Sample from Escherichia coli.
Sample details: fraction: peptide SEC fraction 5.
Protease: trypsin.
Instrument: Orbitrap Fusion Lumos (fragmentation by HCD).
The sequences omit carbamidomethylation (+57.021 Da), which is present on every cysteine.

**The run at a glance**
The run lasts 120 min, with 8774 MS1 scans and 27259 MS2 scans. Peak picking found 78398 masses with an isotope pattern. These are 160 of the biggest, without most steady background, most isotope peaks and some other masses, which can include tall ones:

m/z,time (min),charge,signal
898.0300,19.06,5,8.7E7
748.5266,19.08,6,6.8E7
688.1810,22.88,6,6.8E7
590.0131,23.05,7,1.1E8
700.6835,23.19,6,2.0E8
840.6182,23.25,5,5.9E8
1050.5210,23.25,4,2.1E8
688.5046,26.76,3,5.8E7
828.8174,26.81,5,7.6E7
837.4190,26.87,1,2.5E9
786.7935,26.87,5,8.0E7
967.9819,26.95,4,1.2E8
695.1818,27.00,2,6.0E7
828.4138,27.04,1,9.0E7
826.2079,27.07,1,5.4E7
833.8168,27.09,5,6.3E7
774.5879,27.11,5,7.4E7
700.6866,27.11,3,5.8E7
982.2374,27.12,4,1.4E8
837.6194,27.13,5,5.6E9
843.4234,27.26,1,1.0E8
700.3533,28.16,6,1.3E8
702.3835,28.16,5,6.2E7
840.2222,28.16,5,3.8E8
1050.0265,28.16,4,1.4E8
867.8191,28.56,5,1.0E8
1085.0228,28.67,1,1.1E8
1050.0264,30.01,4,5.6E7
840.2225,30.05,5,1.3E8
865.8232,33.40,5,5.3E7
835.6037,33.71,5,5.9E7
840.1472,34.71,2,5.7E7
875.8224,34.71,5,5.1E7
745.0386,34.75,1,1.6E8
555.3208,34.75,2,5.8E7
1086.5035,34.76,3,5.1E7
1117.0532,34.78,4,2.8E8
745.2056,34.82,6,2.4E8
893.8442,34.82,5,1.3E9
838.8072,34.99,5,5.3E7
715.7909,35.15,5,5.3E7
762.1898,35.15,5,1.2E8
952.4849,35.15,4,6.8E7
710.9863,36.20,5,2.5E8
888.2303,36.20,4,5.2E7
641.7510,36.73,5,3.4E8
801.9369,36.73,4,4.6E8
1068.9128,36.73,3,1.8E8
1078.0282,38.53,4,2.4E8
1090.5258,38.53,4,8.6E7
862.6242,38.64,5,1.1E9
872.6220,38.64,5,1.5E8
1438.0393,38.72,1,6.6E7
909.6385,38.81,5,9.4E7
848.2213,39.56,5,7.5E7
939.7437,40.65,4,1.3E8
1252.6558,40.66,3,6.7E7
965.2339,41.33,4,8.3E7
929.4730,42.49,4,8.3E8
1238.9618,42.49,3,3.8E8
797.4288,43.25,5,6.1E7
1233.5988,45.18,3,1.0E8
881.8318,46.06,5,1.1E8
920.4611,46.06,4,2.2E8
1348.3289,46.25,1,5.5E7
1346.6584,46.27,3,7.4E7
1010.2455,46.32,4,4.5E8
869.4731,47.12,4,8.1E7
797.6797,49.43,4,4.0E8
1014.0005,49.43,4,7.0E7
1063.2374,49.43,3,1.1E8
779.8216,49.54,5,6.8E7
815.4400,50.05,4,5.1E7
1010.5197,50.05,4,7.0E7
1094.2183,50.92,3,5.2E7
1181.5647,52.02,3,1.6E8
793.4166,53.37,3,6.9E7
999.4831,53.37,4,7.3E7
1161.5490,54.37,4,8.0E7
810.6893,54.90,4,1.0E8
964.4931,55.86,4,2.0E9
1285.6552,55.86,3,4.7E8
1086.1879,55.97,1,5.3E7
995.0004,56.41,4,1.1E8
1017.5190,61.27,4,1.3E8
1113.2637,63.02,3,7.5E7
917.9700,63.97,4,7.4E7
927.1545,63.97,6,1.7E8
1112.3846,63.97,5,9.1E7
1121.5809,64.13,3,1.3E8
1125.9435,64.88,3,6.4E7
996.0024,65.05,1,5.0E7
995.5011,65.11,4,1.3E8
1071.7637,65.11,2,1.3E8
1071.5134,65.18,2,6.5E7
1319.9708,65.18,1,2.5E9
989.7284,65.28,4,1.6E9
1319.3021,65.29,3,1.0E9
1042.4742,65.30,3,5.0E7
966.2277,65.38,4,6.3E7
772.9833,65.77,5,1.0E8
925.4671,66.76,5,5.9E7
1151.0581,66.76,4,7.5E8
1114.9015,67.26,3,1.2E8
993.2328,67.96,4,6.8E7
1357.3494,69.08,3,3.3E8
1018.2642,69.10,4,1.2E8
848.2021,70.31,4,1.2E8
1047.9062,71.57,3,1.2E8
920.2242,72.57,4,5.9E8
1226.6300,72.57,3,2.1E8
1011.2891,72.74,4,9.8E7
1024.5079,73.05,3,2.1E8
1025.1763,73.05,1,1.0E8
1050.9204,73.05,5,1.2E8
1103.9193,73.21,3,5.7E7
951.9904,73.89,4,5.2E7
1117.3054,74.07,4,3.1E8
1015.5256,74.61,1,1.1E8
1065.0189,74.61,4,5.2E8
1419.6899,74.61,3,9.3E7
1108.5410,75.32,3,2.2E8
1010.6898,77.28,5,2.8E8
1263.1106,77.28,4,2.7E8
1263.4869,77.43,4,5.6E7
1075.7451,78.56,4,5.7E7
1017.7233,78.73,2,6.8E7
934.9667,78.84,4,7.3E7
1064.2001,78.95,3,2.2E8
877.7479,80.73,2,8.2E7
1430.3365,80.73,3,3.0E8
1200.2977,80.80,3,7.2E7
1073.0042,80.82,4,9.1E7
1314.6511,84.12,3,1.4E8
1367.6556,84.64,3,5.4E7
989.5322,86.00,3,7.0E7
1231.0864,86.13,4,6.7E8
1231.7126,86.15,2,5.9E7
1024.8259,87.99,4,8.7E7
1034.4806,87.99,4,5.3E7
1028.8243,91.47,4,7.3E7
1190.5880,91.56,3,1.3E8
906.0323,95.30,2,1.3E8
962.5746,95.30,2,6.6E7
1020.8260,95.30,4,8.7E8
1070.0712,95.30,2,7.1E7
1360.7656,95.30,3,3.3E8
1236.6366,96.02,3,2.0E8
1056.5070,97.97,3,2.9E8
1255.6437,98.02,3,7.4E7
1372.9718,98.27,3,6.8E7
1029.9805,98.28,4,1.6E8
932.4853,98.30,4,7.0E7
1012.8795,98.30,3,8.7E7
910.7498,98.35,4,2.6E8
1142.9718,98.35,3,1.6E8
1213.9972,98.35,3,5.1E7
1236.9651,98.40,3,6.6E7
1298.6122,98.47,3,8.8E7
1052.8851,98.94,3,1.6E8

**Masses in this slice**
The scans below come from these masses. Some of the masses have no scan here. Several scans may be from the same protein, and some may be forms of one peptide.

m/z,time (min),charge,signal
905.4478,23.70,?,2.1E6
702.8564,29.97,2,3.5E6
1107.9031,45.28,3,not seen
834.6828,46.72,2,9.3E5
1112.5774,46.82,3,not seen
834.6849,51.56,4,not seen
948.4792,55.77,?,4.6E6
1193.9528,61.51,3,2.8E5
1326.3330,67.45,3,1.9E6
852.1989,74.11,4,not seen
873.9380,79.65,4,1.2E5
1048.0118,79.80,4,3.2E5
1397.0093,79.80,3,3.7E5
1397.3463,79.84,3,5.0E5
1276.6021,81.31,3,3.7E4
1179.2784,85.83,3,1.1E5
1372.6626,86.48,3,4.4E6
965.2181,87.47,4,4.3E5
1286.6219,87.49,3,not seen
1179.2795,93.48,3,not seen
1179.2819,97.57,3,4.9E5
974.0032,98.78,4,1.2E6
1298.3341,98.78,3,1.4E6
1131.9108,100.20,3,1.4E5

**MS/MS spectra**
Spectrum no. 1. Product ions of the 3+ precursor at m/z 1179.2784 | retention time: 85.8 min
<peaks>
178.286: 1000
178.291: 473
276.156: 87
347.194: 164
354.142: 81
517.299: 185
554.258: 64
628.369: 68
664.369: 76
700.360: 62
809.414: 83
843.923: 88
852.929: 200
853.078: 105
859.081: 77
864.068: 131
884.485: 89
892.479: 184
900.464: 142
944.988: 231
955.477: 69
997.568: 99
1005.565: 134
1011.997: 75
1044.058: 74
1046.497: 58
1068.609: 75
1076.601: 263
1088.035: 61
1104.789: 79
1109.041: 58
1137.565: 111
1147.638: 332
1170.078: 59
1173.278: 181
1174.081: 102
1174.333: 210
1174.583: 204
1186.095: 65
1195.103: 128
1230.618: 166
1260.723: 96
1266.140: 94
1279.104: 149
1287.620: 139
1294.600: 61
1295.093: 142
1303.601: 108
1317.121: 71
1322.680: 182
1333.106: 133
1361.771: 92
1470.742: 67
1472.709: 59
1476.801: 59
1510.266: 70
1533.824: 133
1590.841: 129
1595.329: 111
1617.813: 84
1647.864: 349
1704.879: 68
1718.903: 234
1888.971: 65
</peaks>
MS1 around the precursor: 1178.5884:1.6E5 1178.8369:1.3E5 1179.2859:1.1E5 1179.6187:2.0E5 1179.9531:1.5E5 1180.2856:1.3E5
Proposed peptide: unknown

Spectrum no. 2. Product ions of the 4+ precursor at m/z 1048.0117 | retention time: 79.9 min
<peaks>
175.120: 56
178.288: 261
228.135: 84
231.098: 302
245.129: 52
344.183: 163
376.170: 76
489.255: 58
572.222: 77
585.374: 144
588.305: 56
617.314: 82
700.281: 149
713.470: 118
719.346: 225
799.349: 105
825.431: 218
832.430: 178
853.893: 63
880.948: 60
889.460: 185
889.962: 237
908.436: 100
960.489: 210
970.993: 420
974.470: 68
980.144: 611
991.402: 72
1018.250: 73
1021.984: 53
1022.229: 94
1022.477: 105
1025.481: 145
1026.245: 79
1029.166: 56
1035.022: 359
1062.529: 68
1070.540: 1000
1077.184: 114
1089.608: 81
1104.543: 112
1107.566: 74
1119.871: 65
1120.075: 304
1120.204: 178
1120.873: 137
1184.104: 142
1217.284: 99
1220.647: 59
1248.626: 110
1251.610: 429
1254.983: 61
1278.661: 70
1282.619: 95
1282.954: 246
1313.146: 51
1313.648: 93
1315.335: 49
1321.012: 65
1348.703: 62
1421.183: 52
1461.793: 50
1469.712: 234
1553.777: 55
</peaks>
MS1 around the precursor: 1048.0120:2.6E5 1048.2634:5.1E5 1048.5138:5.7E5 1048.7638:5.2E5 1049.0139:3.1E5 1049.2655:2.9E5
Proposed peptide: TEIPFMLQSGFPSEEEQVAQYQGMLQMFNDKPVTLR
Estimated confidence: almost certain
From: Phosphoenolpyruvate-dependent phosphotransferase system (ptsP, P37177)
Interpreted peaks:
  175.120 y1
  228.135 QV internal
  231.098 b2
  245.129 PF internal
  344.183 b3
  376.170 PFM internal
  489.255 IPFM internal
  572.222 PSEEE internal
  585.374 y5
  588.305 b5
  617.314 PFMLQ internal
  700.281 PSEEEQ internal
  713.470 y6
  719.346 b6
  825.431 y14^2+
  832.430 b7
  880.948 y15-NH3^2+
  889.460 y15^2+
  889.962 y15^2+ iso1
  960.489 b8
  970.993 y16^2+
  980.144 y25^3+
  1029.166 y26^3+
  1035.022 y17^2+
  1070.540 y18^2+
  1077.184 y28^3+
  1089.608 y9
  1104.543 b10
  1119.871 y29^3+
  1120.075 y19^2+
  1120.204 y29^3+ iso1
  1184.104 y20^2+
  1220.647 y10
  1248.626 y21^2+
  1251.610 b11
  1282.619 y33^3+
  1282.954 y33^3+ iso1
  1313.146 y22^2+
  1313.648 y22^2+ iso1
  1348.703 y11
  1421.183 y24^2+
  1461.793 y12
  1469.712 y25^2+

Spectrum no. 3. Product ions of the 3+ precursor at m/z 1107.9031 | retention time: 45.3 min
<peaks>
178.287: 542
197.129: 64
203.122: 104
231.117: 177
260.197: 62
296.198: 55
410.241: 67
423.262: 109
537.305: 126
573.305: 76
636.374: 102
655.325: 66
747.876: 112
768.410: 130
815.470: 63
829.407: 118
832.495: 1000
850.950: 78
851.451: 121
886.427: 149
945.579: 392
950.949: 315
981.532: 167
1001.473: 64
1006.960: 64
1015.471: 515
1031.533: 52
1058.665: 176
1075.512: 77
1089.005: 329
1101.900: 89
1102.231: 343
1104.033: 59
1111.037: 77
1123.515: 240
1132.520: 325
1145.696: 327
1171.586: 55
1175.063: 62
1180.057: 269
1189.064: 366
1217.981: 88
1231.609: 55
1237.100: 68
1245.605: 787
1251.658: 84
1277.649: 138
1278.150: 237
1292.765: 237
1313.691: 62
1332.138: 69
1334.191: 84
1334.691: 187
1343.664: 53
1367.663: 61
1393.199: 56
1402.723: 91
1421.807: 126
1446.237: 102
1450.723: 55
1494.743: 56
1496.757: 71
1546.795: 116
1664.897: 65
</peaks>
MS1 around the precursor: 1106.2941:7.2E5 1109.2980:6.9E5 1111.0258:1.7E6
Proposed peptide: VMVTSHLGRPTEGEYNEEFSLLPVVNYLK
Estimated confidence: almost certain
From: Phosphoglycerate kinase (pgk, Q8XD03)
Interpreted peaks:
  197.129 PV internal
  203.122 a2
  231.117 b2
  260.197 y2
  296.198 PVV internal
  410.241 PVVN internal
  423.262 y3
  537.305 y4
  573.305 PVVNY internal
  636.374 y5
  655.325 b6
  747.876 b14^2+
  768.410 b7
  815.470 y7-NH3
  829.407 b15^2+
  832.495 y7
  886.427 b16^2+
  945.579 y8
  950.949 b17^2+
  981.532 b9
  1006.960 b18-NH3^2+
  1015.471 b18^2+
  1058.665 y9
  1089.005 b19^2+
  1101.900 precursor-H2O^3+
  1102.231 precursor-NH3^3+
  1123.515 b20-H2O^2+
  1132.520 b20^2+
  1145.696 y10
  1180.057 b21-H2O^2+
  1189.064 b21^2+
  1237.100 b22-NH3^2+
  1245.605 b22^2+
  1277.649 y22^2+
  1278.150 y22^2+ iso1
  1292.765 y11
  1334.191 y23^2+
  1334.691 y23^2+ iso1
  1343.664 b24^2+
  1393.199 b25^2+
  1402.723 y24^2+
  1421.807 y12
  1446.237 y25^2+
  1494.743 b14
  1496.757 y26^2+
  1664.897 y14

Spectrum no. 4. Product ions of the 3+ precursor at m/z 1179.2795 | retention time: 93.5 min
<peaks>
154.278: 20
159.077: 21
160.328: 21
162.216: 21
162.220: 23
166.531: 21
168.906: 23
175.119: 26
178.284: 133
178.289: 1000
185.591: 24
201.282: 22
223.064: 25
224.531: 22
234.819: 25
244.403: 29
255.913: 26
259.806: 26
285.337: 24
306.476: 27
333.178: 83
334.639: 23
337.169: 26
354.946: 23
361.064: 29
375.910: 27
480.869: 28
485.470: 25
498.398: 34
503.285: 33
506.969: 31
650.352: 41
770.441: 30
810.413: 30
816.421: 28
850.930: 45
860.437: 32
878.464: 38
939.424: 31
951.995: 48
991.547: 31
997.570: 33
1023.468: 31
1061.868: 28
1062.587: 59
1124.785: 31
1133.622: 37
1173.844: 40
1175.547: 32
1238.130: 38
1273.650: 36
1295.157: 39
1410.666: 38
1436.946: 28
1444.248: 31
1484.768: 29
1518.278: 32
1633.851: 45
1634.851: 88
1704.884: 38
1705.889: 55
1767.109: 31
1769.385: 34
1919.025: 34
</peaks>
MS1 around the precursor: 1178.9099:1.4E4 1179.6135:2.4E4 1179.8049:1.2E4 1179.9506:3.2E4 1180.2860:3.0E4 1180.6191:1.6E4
Proposed peptide: not identified

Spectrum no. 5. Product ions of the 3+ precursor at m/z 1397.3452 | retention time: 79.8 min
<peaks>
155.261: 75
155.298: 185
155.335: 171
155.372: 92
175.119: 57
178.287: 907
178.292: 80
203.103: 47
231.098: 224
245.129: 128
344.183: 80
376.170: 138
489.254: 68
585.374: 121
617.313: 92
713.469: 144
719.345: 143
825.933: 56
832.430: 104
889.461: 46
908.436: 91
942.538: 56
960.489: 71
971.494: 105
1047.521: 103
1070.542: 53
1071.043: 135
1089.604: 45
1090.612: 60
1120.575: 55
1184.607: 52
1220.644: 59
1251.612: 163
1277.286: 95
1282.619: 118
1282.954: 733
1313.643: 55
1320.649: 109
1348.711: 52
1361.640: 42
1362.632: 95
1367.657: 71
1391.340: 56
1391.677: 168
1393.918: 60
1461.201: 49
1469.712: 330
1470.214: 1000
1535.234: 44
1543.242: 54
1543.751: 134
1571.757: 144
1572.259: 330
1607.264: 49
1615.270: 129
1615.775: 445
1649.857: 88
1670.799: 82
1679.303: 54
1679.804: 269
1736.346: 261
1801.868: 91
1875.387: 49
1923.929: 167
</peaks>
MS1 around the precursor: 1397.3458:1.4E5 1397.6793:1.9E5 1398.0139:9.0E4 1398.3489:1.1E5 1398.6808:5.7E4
Proposed peptide: TEIPFMLQSGFPSEEEQVAQ(+0.98)YQGMLQMFNDKPVTLR
Estimated confidence: about even
Alternative assignments: TEIPFMLQSGFPSEEEQVAQYQ(+0.98)GMLQMFNDKPVTLR - less likely; TEIPFMLQSGFPSEEEQ(+0.98)VAQYQGMLQMFNDKPVTLR - less likely
Same sequence; the site is what is uncertain.
From: Phosphoenolpyruvate-dependent phosphotransferase system (ptsP, P37177)
Interpreted peaks for the leading candidate:
  175.119 y1
  203.103 a2
  231.098 b2
  245.129 PF internal
  344.183 b3
  376.170 PFM internal
  489.254 IPFM internal
  585.374 y5
  617.313 PFMLQ internal
  713.469 y6
  719.345 b6
  832.430 b7
  889.461 y15^2+
  942.538 y8
  960.489 b8
  1047.521 b9
  1071.043 y18^2+
  1089.604 y9
  1090.612 y9 iso1
  1120.575 y19^2+
  1184.607 y20^2+
  1220.644 y10
  1251.612 b11
  1282.954 y33^3+
  1313.643 y22^2+
  1320.649 y34^3+
  1348.711 y11
  1391.340 precursor-H2O^3+
  1391.677 precursor-NH3^3+
  1461.201 y25-H2O^2+
  1470.214 y25^2+
  1535.234 y26-NH3^2+
  1543.751 y26^2+
  1572.259 y27^2+
  1607.264 y28-NH3^2+
  1615.775 y28^2+
  1649.857 y14
  1670.799 y29-H2O^2+
  1679.804 y29^2+
  1736.346 y30^2+
  1801.868 y31^2+
  1875.387 y32^2+
  1923.929 y33^2+

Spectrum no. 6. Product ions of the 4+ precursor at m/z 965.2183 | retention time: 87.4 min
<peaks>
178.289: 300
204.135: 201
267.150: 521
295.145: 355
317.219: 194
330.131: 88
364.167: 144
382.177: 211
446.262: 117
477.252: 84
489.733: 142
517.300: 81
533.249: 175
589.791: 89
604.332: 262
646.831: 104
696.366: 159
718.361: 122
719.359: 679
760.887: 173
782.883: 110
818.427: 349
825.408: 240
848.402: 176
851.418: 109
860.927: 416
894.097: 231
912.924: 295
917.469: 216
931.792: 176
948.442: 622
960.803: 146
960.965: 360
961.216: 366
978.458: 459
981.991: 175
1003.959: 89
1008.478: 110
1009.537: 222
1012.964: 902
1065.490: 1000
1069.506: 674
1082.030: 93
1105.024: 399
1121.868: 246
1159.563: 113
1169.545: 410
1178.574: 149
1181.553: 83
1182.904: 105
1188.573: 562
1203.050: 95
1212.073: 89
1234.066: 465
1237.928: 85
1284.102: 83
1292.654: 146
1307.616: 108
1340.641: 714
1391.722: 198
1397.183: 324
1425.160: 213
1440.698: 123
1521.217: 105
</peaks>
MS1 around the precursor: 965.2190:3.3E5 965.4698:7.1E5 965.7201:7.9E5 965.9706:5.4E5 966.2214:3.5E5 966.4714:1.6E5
Proposed peptide: FFSIDGTKLPDAVEEAIEAEMEKEISCVDSAELGK
Estimated confidence: almost certain
From: Phosphoglucosamine mutase (glmM, Q8X9L2)
Interpreted peaks:
  204.135 y2
  267.150 a2
  295.145 b2
  317.219 y3
  330.131 EEA internal
  364.167 b3-H2O
  382.177 b3
  446.262 y4
  477.252 b4-H2O
  489.733 y9^2+
  517.300 y5
  533.249 y10^2+
  589.791 y11^2+
  604.332 y6
  646.831 b12^2+
  696.366 b13^2+
  718.361 y13^2+
  719.359 y7
  760.887 b14^2+
  782.883 y14^2+
  818.427 y8
  825.408 b15^2+
  848.402 y15^2+
  860.927 b16^2+
  894.097 b24^3+
  912.924 y16^2+
  917.469 b17^2+
  931.792 b25^3+
  948.442 y17^2+
  960.803 b26^3+
  960.965 precursor-NH3^4+
  961.216 precursor-NH3^4+ iso1
  978.458 y9
  981.991 b18^2+
  1003.959 y18-H2O^2+
  1009.537 b9
  1012.964 y18^2+
  1065.490 y10
  1069.506 y19^2+
  1082.030 b20^2+
  1105.024 y20^2+
  1121.868 y31^3+
  1159.563 y32^3+
  1169.545 y21^2+
  1178.574 y11
  1188.573 y33^3+
  1212.073 b22^2+
  1234.066 y22^2+
  1237.928 b34^3+
  1292.654 b12
  1307.616 y12
  1340.641 b24^2+
  1391.722 b13
  1397.183 b25^2+
  1425.160 y26^2+
  1440.698 b26^2+

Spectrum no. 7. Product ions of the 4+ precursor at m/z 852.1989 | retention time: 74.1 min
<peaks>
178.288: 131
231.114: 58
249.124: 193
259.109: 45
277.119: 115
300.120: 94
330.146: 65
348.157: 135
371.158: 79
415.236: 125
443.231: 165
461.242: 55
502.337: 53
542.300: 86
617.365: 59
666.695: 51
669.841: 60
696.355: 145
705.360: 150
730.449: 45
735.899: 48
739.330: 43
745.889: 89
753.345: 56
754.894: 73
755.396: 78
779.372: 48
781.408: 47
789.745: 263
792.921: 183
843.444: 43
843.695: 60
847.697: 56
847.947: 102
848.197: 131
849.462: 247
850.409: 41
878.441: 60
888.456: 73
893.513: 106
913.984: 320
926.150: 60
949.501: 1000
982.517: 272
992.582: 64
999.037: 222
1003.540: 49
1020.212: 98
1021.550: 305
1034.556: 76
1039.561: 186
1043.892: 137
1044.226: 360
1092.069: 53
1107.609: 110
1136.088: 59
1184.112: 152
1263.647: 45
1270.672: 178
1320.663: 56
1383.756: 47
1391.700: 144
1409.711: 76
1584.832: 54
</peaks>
Proposed peptide: ELGANVIAIGCEPNGVNINAE(+14.02)VGATDVRALQAR
Estimated confidence: less likely
Alternative assignments: ELGANVIAIGCEPNGVNINAEVGATDVR(+14.02)ALQAR - less likely; ELGANVIAIGCEPNGVNINAEVGATD(+14.02)VRALQAR - less likely
Same sequence; the site is what is uncertain.
From: Phosphoglucosamine mutase (glmM, Q8X9L2), if the peptide is right
Interpreted peaks for the leading candidate:
  542.300 y10-NH3^2+
  735.899 y14^2+
  792.921 y15^2+
  847.697 precursor-H2O^4+
  847.947 precursor-NH3^4+
  848.197 precursor-NH3^4+ iso1
  849.462 y16^2+
  1584.832 y15

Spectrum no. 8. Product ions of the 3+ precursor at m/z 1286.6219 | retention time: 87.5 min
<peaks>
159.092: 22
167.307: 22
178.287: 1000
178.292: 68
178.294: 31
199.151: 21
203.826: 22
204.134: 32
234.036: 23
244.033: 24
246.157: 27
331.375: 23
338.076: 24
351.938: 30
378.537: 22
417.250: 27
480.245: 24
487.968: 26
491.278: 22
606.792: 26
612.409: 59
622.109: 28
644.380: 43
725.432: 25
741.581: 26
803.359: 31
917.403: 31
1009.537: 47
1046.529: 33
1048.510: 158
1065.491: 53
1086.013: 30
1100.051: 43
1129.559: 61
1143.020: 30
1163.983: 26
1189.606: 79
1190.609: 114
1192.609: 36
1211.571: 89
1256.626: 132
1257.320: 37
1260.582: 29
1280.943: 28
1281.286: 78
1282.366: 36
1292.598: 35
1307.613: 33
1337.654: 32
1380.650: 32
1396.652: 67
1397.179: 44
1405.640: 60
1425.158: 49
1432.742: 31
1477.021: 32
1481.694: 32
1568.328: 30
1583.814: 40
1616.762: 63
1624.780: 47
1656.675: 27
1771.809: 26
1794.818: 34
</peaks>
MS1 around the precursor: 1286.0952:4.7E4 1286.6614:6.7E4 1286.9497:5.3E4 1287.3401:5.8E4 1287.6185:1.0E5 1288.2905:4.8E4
The same neutral mass as scan 6, at another charge and at about the same time. Shared peaks include that scan's b9, b25^2+, y2, y10, y12 and y26^2+.
Proposed peptide: FFSIDGTKLPDAVEEAIEAEMEKEISCVDSAELGK
Estimated confidence: about even
From: Phosphoglucosamine mutase (glmM, Q8X9L2), if the peptide is right
Interpreted peaks:
  204.134 y2
  1009.537 b9
  1065.491 y10
  1280.943 precursor-NH3^3+
  1281.286 precursor-NH3^3+ iso1
  1307.613 y12
  1397.179 b25^2+
  1425.158 y26^2+
  1481.694 y27^2+
  1624.780 y30^2+

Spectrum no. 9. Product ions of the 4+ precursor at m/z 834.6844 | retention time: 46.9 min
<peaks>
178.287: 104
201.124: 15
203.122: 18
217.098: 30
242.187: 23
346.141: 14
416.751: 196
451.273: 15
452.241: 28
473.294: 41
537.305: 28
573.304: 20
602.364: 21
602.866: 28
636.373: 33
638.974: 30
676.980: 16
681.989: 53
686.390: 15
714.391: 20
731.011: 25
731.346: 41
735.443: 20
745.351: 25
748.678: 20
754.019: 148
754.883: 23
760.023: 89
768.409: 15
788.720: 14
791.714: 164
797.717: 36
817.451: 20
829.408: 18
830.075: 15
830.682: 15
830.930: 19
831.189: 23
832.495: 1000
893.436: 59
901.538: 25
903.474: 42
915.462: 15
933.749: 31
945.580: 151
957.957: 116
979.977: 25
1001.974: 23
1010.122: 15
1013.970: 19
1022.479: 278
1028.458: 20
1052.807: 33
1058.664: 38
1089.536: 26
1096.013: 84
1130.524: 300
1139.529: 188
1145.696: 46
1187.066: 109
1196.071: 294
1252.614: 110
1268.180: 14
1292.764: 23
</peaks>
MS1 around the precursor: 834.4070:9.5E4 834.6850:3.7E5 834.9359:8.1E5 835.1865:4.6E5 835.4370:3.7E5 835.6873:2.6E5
Proposed peptide: VMVTSHLGRPTEGE(+14.02)YNEEFSLLPVVNYLK
Estimated confidence: less likely
Alternative assignments: VMVTSHLGRPTE(+14.02)GEYNEEFSLLPVVNYLK - less likely; VMVTSHLGR(+14.02)PTEGEYNEEFSLLPVVNYLK - less likely
Same sequence; the site is what is uncertain.
From: Phosphoglycerate kinase (pgk, Q8XD03), if the peptide is right
Interpreted peaks for the leading candidate:
  201.124 VT internal
  203.122 a2
  242.187 y2-H2O
  416.751 y7^2+
  473.294 y8^2+
  537.305 y4
  573.304 PVVNY internal
  636.373 y5
  638.974 b17^3+
  681.989 b18^3+
  686.390 PVVNYL internal
  731.011 b19^3+
  731.346 b19^3+ iso1
  735.443 y6
  754.883 b14^2+
  760.023 b20^3+
  768.409 b7
  797.717 b21^3+
  832.495 y7
  893.436 b16^2+
  945.580 y8
  957.957 b17^2+
  1013.970 b18-NH3^2+
  1022.479 b18^2+
  1058.664 y9
  1096.013 b19^2+
  1130.524 b20-H2O^2+
  1139.529 b20^2+
  1145.696 y10
  1187.066 b21-H2O^2+
  1196.071 b21^2+
  1252.614 b22^2+
  1292.764 y11

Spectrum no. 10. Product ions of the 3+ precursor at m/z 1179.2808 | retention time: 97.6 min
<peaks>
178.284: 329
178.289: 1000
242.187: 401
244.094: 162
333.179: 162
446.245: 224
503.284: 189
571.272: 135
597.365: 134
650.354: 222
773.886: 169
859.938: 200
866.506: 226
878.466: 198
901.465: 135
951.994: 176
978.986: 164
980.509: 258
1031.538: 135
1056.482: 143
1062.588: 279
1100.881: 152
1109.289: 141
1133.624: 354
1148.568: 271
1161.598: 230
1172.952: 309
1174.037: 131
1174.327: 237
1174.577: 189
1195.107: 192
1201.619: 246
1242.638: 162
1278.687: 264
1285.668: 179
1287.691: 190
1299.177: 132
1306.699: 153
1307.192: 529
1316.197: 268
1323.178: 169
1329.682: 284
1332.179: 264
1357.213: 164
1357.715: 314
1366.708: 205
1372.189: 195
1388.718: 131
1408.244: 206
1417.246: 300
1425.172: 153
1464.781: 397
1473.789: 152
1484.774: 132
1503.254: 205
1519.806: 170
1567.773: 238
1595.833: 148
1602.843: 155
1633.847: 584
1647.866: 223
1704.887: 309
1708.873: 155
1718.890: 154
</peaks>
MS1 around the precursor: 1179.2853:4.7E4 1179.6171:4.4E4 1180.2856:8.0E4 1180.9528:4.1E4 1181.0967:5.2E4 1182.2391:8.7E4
Proposed peptide: KGTE(+14.02)IVANAIADSEAFSIAGGGDTLAAIDLFGIADK
Estimated confidence: less likely
Alternative assignments: KGTEIVANAIADSE(+14.02)AFSIAGGGDTLAAIDLFGIADK - less likely; KGTEIVANAIAD(+14.02)SEAFSIAGGGDTLAAIDLFGIADK - less likely
Same sequence; the site is what is uncertain.
From: Phosphoglycerate kinase (pgk, Q8XD03), if the peptide is right
Interpreted peaks for the leading candidate:
  333.179 y3
  503.284 y5
  650.354 y6
  859.938 b17^2+
  878.466 y8
  951.994 b19^2+
  980.509 b20^2+
  1062.588 y10
  1133.624 y11
  1329.682 b28^2+
  1484.774 b15
  1519.806 y15
  1633.847 y17
  1704.887 y18

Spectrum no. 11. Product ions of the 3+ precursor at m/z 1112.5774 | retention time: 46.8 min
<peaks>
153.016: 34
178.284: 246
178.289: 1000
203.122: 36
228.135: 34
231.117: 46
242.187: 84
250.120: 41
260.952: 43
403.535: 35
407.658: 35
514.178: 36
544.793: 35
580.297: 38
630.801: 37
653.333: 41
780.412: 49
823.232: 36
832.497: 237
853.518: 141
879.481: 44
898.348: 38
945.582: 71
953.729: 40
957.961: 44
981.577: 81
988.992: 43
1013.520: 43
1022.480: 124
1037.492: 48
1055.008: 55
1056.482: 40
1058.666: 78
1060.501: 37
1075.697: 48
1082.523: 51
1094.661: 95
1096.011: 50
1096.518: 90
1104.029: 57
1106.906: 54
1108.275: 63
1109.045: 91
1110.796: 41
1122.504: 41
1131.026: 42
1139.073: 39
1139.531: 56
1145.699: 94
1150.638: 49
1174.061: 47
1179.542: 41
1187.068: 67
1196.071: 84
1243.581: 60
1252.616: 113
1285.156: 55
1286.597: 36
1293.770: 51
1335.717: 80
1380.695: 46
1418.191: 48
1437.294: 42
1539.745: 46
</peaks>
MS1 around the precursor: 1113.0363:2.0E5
Proposed peptide: VMVTSHLGRPTEGE(+14.02)YNEEFSLLPVVNYLK
Estimated confidence: less likely
Alternative assignments: VMVTSHLGRPTE(+14.02)GEYNEEFSLLPVVNYLK - less likely; VMVTSHLGRPTEGEYNE(+14.02)EFSLLPVVNYLK - less likely; VMVTSHLGR(+14.02)PTEGEYNEEFSLLPVVNYLK - less likely
Same sequence; the site is what is uncertain.
From: Phosphoglycerate kinase (pgk, Q8XD03), if the peptide is right
Interpreted peaks for the leading candidate:
  203.122 a2
  231.117 b2
  242.187 y2-H2O
  832.497 y7
  945.582 y8
  957.961 b17^2+
  1022.480 b18^2+
  1058.666 y9
  1096.011 b19^2+
  1096.518 b19^2+ iso1
  1106.906 precursor-NH3^3+
  1131.026 b20-NH3^2+
  1139.531 b20^2+
  1145.699 y10
  1187.068 b21-H2O^2+
  1196.071 b21^2+
  1252.616 b22^2+

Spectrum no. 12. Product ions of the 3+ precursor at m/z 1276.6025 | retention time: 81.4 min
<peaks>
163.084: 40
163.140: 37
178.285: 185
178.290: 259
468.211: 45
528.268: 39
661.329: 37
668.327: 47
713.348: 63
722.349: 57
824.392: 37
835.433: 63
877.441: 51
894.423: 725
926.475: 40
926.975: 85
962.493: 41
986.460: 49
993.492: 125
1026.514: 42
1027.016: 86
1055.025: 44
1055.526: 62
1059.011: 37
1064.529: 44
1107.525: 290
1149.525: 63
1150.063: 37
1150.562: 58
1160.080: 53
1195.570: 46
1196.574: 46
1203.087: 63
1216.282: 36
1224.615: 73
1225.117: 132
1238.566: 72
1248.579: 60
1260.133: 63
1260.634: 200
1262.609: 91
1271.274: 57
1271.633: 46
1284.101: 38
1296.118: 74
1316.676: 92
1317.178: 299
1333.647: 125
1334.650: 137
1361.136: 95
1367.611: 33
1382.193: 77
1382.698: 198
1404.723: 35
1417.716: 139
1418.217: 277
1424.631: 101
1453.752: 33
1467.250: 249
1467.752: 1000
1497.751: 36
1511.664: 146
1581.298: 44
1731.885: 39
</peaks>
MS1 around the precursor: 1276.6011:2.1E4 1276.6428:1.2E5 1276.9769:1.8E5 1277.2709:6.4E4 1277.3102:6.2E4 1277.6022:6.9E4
Proposed peptide: FSHSEGLDLYLAPDSEILETVSGEMPWYDSNGLR
Estimated confidence: highly likely
From: 23S rRNA (uracil(1939)-C(5))-methyltransferase RlmD (rlmD, P55135)
Interpreted peaks:
  661.329 y6
  824.392 y7
  986.460 b9
  1059.011 b19^2+
  1107.525 y9
  1149.525 b10
  1150.063 b21-H2O^2+
  1150.562 b21-H2O^2+ iso1
  1238.566 y10
  1262.609 b11
  1333.647 b12
  1334.650 b12 iso1
  1361.136 b25^2+
  1367.611 y11
  1424.631 y12
  1511.664 y13

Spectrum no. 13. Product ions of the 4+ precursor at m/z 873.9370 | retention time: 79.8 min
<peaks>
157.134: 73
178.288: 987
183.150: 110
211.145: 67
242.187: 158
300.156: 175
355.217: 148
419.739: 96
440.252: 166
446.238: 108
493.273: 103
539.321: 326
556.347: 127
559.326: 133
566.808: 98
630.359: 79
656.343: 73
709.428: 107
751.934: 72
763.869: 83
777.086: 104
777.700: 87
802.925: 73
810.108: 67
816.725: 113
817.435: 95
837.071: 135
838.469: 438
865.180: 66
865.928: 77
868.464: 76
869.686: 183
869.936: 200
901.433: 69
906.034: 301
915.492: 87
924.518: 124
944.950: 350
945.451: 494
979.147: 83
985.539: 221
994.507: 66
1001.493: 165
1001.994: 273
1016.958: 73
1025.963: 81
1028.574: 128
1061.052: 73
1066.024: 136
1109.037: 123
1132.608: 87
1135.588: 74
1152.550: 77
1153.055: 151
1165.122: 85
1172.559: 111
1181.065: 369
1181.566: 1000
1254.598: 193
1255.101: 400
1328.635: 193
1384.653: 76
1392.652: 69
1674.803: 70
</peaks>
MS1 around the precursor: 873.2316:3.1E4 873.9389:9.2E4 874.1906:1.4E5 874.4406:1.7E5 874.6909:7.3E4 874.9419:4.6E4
Proposed peptide: VDWPAHSAMSSHDALMVASGITTVLDAVAIGDVR
Estimated confidence: about even
From: Alpha-D-ribose 1-methylphosphonate 5-triphosphate diphosphatase (phnM, P16689), if the peptide is right
Interpreted peaks:
  446.238 y4
  559.326 y5
  630.359 y6
  869.686 precursor-NH3^4+
  869.936 precursor-NH3^4+ iso1
  915.492 y9
  1016.958 b20-H2O^2+
  1025.963 b20^2+
  1028.574 y10

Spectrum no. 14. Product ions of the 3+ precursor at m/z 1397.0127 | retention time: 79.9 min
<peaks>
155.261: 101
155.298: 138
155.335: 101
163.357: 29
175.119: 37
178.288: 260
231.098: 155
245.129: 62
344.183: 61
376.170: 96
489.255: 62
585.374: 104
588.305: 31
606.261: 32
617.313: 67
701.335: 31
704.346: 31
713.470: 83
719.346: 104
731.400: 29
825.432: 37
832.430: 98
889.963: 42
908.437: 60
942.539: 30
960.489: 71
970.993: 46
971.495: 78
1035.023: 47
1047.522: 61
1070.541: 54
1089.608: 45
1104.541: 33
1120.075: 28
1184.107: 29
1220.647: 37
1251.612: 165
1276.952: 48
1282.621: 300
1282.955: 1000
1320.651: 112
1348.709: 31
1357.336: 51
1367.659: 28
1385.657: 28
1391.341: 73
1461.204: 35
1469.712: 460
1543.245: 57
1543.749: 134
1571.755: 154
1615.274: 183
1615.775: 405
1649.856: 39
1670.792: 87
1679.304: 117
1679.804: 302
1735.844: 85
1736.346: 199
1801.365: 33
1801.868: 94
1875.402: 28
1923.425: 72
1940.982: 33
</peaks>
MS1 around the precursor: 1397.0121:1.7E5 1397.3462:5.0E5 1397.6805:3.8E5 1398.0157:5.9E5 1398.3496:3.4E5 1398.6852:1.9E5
The same neutral mass as scan 2, in a different charge state and at about the same time. Shared peaks include that scan's y14^2+, y16^2+, y17^2+, y18^2+, y19^2+, y20^2+, y25^2+ and y33^3+.
Proposed peptide: TEIPFMLQSGFPSEEEQVAQYQGMLQMFNDKPVTLR
Estimated confidence: almost certain
From: Phosphoenolpyruvate-dependent phosphotransferase system (ptsP, P37177)
Interpreted peaks:
  175.119 y1
  231.098 b2
  245.129 PF internal
  344.183 b3
  376.170 PFM internal
  489.255 IPFM internal
  585.374 y5
  588.305 b5
  617.313 PFMLQ internal
  701.335 b6-H2O
  704.346 PFMLQS internal
  713.470 y6
  719.346 b6
  731.400 y12^2+
  825.432 y14^2+
  832.430 b7
  942.539 y8
  960.489 b8
  970.993 y16^2+
  971.495 y16^2+ iso1
  1035.023 y17^2+
  1047.522 b9
  1070.541 y18^2+
  1089.608 y9
  1104.541 b10
  1120.075 y19^2+
  1184.107 y20^2+
  1220.647 y10
  1251.612 b11
  1282.621 y33^3+
  1282.955 y33^3+ iso1
  1348.709 y11
  1391.341 precursor-NH3^3+
  1461.204 y25-NH3^2+
  1469.712 y25^2+
  1543.245 y26^2+
  1543.749 y26^2+ iso1
  1571.755 y27^2+
  1615.274 y28^2+
  1615.775 y28^2+ iso1
  1649.856 y14
  1670.792 y29-NH3^2+
  1679.304 y29^2+
  1679.804 y29^2+ iso1
  1735.844 y30^2+
  1736.346 y30^2+ iso1
  1801.365 y31^2+
  1801.868 y31^2+ iso1
  1923.425 y33^2+
  1940.982 y16

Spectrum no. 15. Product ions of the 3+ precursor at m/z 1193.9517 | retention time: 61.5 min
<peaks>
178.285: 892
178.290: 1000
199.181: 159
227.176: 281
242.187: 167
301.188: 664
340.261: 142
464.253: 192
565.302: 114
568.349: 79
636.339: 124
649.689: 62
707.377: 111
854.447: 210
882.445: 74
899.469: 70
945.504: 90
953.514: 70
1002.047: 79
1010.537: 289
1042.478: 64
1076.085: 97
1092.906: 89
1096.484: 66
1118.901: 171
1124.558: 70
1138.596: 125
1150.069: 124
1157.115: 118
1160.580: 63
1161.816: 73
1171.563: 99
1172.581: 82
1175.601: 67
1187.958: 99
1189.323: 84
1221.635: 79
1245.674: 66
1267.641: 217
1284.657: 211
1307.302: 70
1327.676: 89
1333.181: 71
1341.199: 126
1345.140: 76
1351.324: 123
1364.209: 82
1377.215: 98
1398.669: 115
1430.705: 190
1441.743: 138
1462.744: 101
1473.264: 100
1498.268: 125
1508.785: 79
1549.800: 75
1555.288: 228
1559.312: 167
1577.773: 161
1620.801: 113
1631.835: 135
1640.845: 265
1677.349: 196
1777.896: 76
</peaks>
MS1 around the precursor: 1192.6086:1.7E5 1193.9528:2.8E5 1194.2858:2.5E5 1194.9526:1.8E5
Proposed peptide: IILMNNEALGLVHQQQSLFYEQGVFAATYPGK
Estimated confidence: almost certain
From: Acetolactate synthase isozyme 1 large subunit (ilvB, P08142)
Interpreted peaks:
  199.181 a2
  227.176 b2
  301.188 y3
  340.261 b3
  464.253 y4
  565.302 y5
  636.339 y6
  707.377 y7
  854.447 y8
  882.445 b8-NH3
  899.469 b8
  945.504 b17^2+
  953.514 y9
  1002.047 b18^2+
  1010.537 y10
  1138.596 y11
  1150.069 y20^2+
  1157.115 b20^2+
  1187.958 precursor-H2O^3+
  1221.635 b21^2+
  1267.641 y12
  1284.657 y23^2+
  1341.199 y24^2+
  1430.705 y13
  1498.268 y27^2+
  1549.800 b28-H2O^2+
  1555.288 y28^2+
  1577.773 y14
  1620.801 y29^2+
  1631.835 b29-NH3^2+
  1677.349 y30^2+
  1777.896 y16

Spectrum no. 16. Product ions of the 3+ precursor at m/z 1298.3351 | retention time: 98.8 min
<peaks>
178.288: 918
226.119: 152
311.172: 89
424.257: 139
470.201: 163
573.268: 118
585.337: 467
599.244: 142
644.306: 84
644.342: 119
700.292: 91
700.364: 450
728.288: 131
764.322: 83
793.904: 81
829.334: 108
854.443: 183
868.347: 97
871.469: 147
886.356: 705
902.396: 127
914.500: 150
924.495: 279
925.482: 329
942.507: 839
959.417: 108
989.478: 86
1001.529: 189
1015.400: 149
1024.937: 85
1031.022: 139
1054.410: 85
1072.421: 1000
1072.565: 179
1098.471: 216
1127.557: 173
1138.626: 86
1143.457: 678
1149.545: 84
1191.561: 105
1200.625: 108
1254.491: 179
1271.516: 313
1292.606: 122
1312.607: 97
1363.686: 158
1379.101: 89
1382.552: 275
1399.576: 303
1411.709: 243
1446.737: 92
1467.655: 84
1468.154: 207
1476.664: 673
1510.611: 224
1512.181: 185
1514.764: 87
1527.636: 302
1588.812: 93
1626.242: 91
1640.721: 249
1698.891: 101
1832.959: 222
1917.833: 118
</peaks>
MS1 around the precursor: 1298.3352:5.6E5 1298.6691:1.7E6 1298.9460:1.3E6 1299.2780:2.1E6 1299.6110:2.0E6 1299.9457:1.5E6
Proposed peptide: ALPAAPGVAIAEGWQDATLPLMEQVYQASTLDPALER
Estimated confidence: highly likely
From: Phosphoenolpyruvate-dependent phosphotransferase system (ptsP, P37177)
Interpreted peaks:
  424.257 b5
  585.337 y5
  700.364 y6
  914.500 y8
  1001.529 y9
  1031.022 y18^2+
  1072.565 y10
  1200.625 y11
  1363.686 y12
  1832.959 b19
Likely co-fragmented peptide: GTFPQLNLAPVNFDALFMNYLQQQAGEGTEEHQDA (3+), giving y4 470.201, y5 599.244, b6 644.342, y6 728.288, y7 829.334, b8 871.469, y8 886.356, b9 942.507, y9 1015.400, y10 1072.421, b11 1138.626, y11 1143.457, y12 1271.516, y13 1399.576, b14 1514.764, y14 1527.636, y15 1640.721, b16 1698.891, y17 1917.833

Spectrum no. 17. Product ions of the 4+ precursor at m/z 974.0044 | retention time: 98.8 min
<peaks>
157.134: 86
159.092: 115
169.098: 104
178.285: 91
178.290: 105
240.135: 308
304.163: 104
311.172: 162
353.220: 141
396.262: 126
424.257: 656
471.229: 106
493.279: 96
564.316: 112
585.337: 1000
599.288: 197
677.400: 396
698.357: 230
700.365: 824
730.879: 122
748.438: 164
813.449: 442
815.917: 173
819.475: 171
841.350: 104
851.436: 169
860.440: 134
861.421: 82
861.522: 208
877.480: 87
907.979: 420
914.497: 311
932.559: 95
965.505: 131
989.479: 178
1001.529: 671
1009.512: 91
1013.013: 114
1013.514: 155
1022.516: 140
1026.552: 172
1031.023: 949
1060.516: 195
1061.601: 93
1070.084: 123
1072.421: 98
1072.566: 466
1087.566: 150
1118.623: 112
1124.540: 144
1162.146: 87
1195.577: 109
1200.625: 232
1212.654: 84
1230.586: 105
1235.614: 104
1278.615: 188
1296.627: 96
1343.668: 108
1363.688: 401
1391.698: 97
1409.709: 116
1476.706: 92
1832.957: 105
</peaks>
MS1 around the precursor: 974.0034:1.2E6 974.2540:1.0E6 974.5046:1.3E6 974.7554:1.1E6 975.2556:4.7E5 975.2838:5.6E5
The same neutral mass as scan 16, at another charge and at about the same time. Shared peaks include scan 16's y5, y6, y8, y9, y10, y11, y12 and y18^2+.
Proposed peptide: ALPAAPGVAIAEGWQDATLPLMEQVYQASTLDPALER
Estimated confidence: almost certain
From: Phosphoenolpyruvate-dependent phosphotransferase system (ptsP, P37177)
Interpreted peaks:
  157.134 a2
  159.092 W immonium
  169.098 PA internal
  240.135 PAA internal
  304.163 y2
  353.220 b4
  396.262 a5
  424.257 b5
  471.229 PLME internal
  493.279 PAAPGV internal
  585.337 y5
  599.288 PLMEQ internal
  677.400 b8
  698.357 PLMEQV internal
  700.365 y6
  748.438 b9
  813.449 y7
  851.436 y15-H2O^2+
  860.440 y15^2+
  861.522 b10
  914.497 y8
  932.559 b11
  1001.529 y9
  1022.516 y18-NH3^2+
  1031.023 y18^2+
  1061.601 b12
  1072.566 y10
  1087.566 y19^2+
  1118.623 b13
  1200.625 y11
  1363.688 y12
  1832.957 b19

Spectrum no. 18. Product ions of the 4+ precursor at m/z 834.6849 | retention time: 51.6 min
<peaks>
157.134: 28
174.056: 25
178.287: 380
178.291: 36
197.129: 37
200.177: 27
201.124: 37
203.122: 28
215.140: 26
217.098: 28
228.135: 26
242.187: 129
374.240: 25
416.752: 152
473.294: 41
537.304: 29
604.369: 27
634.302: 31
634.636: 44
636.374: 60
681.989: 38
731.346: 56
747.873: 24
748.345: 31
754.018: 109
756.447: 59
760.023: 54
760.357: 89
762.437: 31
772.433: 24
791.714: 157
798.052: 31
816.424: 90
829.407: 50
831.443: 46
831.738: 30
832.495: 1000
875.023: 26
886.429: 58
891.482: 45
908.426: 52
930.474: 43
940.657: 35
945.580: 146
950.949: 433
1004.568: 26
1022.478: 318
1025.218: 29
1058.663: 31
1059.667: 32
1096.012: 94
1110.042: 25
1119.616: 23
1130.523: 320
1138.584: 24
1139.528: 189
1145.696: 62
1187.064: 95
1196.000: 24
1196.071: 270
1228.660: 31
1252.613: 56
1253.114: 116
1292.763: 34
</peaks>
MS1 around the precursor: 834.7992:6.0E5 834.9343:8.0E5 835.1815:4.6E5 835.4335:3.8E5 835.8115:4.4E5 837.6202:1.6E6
Proposed peptide: VMVTSHLGRPTEGEYNEE(+14.02)FSLLPVVNYLK
Estimated confidence: less likely
From: Phosphoglycerate kinase (pgk, Q8XD03), if the peptide is right
Interpreted peaks:
  197.129 PV internal
  201.124 VT internal
  203.122 a2
  242.187 y2-H2O
  416.752 y7^2+
  473.294 y8^2+
  537.304 y4
  634.302 b17^3+
  634.636 b17^3+ iso1
  636.374 y5
  681.989 b18^3+
  747.873 b14^2+
  760.023 b20^3+
  760.357 b20^3+ iso1
  829.407 b15^2+
  831.443 y14-NH3^2+
  832.495 y7
  886.429 b16^2+
  945.580 y8
  950.949 b17^2+
  1022.478 b18^2+
  1058.663 y9
  1059.667 y9 iso1
  1096.012 b19^2+
  1130.523 b20-H2O^2+
  1139.528 b20^2+
  1145.696 y10
  1187.064 b21-H2O^2+
  1196.071 b21^2+
  1252.613 b22^2+
  1253.114 b22^2+ iso1
  1292.763 y11

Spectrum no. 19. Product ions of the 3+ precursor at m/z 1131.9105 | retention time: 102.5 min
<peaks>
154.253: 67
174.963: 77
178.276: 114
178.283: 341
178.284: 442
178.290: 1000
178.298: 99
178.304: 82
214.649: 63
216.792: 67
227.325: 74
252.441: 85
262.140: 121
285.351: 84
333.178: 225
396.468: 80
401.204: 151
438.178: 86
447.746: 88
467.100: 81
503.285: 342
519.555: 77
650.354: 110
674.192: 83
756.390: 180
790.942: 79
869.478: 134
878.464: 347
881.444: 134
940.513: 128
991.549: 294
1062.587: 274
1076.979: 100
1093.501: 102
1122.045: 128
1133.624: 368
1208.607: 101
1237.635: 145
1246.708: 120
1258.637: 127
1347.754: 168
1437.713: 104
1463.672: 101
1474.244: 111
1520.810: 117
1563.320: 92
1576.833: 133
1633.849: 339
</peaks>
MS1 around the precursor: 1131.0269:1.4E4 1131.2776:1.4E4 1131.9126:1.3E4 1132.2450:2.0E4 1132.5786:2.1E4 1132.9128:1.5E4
Proposed peptide: GTEIVANAIADSEAFSIAGGGDTLAAIDLFGIADK
Estimated confidence: highly likely
From: Phosphoglycerate kinase (pgk, Q8XD03)
Interpreted peaks:
  262.140 y2
  333.178 y3
  401.204 b4
  503.285 y5
  650.354 y6
  756.390 b8
  869.478 b9
  878.464 y8
  940.513 b10
  991.549 y9
  1062.587 y10
  1133.624 y11
  1246.708 y12
  1347.754 y13
  1576.833 y16
  1633.849 y17

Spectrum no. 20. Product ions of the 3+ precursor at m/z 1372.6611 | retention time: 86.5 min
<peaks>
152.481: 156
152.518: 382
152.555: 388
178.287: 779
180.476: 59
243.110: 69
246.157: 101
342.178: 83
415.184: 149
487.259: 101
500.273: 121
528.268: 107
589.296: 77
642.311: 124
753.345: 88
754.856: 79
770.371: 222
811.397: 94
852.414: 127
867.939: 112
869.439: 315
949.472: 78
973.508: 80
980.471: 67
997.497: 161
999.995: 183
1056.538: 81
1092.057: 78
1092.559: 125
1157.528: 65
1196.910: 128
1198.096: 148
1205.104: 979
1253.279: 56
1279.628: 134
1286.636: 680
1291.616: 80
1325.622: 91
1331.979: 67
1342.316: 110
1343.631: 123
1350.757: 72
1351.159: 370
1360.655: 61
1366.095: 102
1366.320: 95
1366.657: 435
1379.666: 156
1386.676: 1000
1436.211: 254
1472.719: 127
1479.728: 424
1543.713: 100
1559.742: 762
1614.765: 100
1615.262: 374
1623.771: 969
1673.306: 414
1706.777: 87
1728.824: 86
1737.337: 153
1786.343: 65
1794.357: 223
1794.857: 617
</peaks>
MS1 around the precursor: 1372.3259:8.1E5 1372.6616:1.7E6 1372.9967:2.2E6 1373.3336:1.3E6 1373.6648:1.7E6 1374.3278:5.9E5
Proposed peptide: no reliable match

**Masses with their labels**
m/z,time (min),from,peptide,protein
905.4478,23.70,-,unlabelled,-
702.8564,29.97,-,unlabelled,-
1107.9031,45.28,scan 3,VMVTSHLGRPTEGEYNEEFSLLPVVNYLK,pgk
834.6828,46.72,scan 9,VMVTSHLGRPTEGE(+14.02)YNEEFSLLPVVNYLK (only a guess),"pgk, if the peptide is right"
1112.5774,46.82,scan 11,VMVTSHLGRPTEGE(+14.02)YNEEFSLLPVVNYLK (only a guess),"pgk, if the peptide is right"
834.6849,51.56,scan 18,VMVTSHLGRPTEGEYNEE(+14.02)FSLLPVVNYLK (only a guess),"pgk, if the peptide is right"
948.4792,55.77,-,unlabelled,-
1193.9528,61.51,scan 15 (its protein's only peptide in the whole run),IILMNNEALGLVHQQQSLFYEQGVFAATYPGK,ilvB (rests on one peptide)
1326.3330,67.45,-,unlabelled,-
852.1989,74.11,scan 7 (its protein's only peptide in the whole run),ELGANVIAIGCEPNGVNINAE(+14.02)VGATDVRALQAR (only a guess),"glmM, if the peptide is right (rests on one peptide)"
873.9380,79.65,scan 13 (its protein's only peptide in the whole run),VDWPAHSAMSSHDALMVASGITTVLDAVAIGDVR (uncertain),"phnM, if the peptide is right (rests on one peptide)"
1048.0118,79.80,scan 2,TEIPFMLQSGFPSEEEQVAQYQGMLQMFNDKPVTLR,ptsP
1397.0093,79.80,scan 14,TEIPFMLQSGFPSEEEQVAQYQGMLQMFNDKPVTLR,ptsP
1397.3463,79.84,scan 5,TEIPFMLQSGFPSEEEQVAQ(+0.98)YQGMLQMFNDKPVTLR (site uncertain),ptsP
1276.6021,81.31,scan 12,FSHSEGLDLYLAPDSEILETVSGEMPWYDSNGLR,rlmD
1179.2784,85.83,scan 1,unlabelled,-
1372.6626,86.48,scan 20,unlabelled,-
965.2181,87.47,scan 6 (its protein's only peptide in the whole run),FFSIDGTKLPDAVEEAIEAEMEKEISCVDSAELGK,glmM (rests on one peptide)
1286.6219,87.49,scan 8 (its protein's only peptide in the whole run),FFSIDGTKLPDAVEEAIEAEMEKEISCVDSAELGK (uncertain),"glmM, if the peptide is right (rests on one peptide)"
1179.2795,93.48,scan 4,unlabelled,-
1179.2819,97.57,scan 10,KGTE(+14.02)IVANAIADSEAFSIAGGGDTLAAIDLFGIADK (only a guess),"pgk, if the peptide is right"
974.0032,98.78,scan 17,ALPAAPGVAIAEGWQDATLPLMEQVYQASTLDPALER,ptsP
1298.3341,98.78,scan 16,ALPAAPGVAIAEGWQDATLPLMEQVYQASTLDPALER,ptsP
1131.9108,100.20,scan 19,GTEIVANAIADSEAFSIAGGGDTLAAIDLFGIADK,pgk

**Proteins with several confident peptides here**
- Scans 2, 5, 14, 16 and 17: 2 peptides of Phosphoenolpyruvate-dependent phosphotransferase system (ptsP, P37177). These scans cover residues 173-209 and 463-498 of its 748 residues.
- Scans 3 and 19: 2 peptides of Phosphoglycerate kinase (pgk, Q8XD03). These scans cover residues 54-82 and 321-355 of its 387 residues. Scans 9, 10, 11 and 18 may belong here too.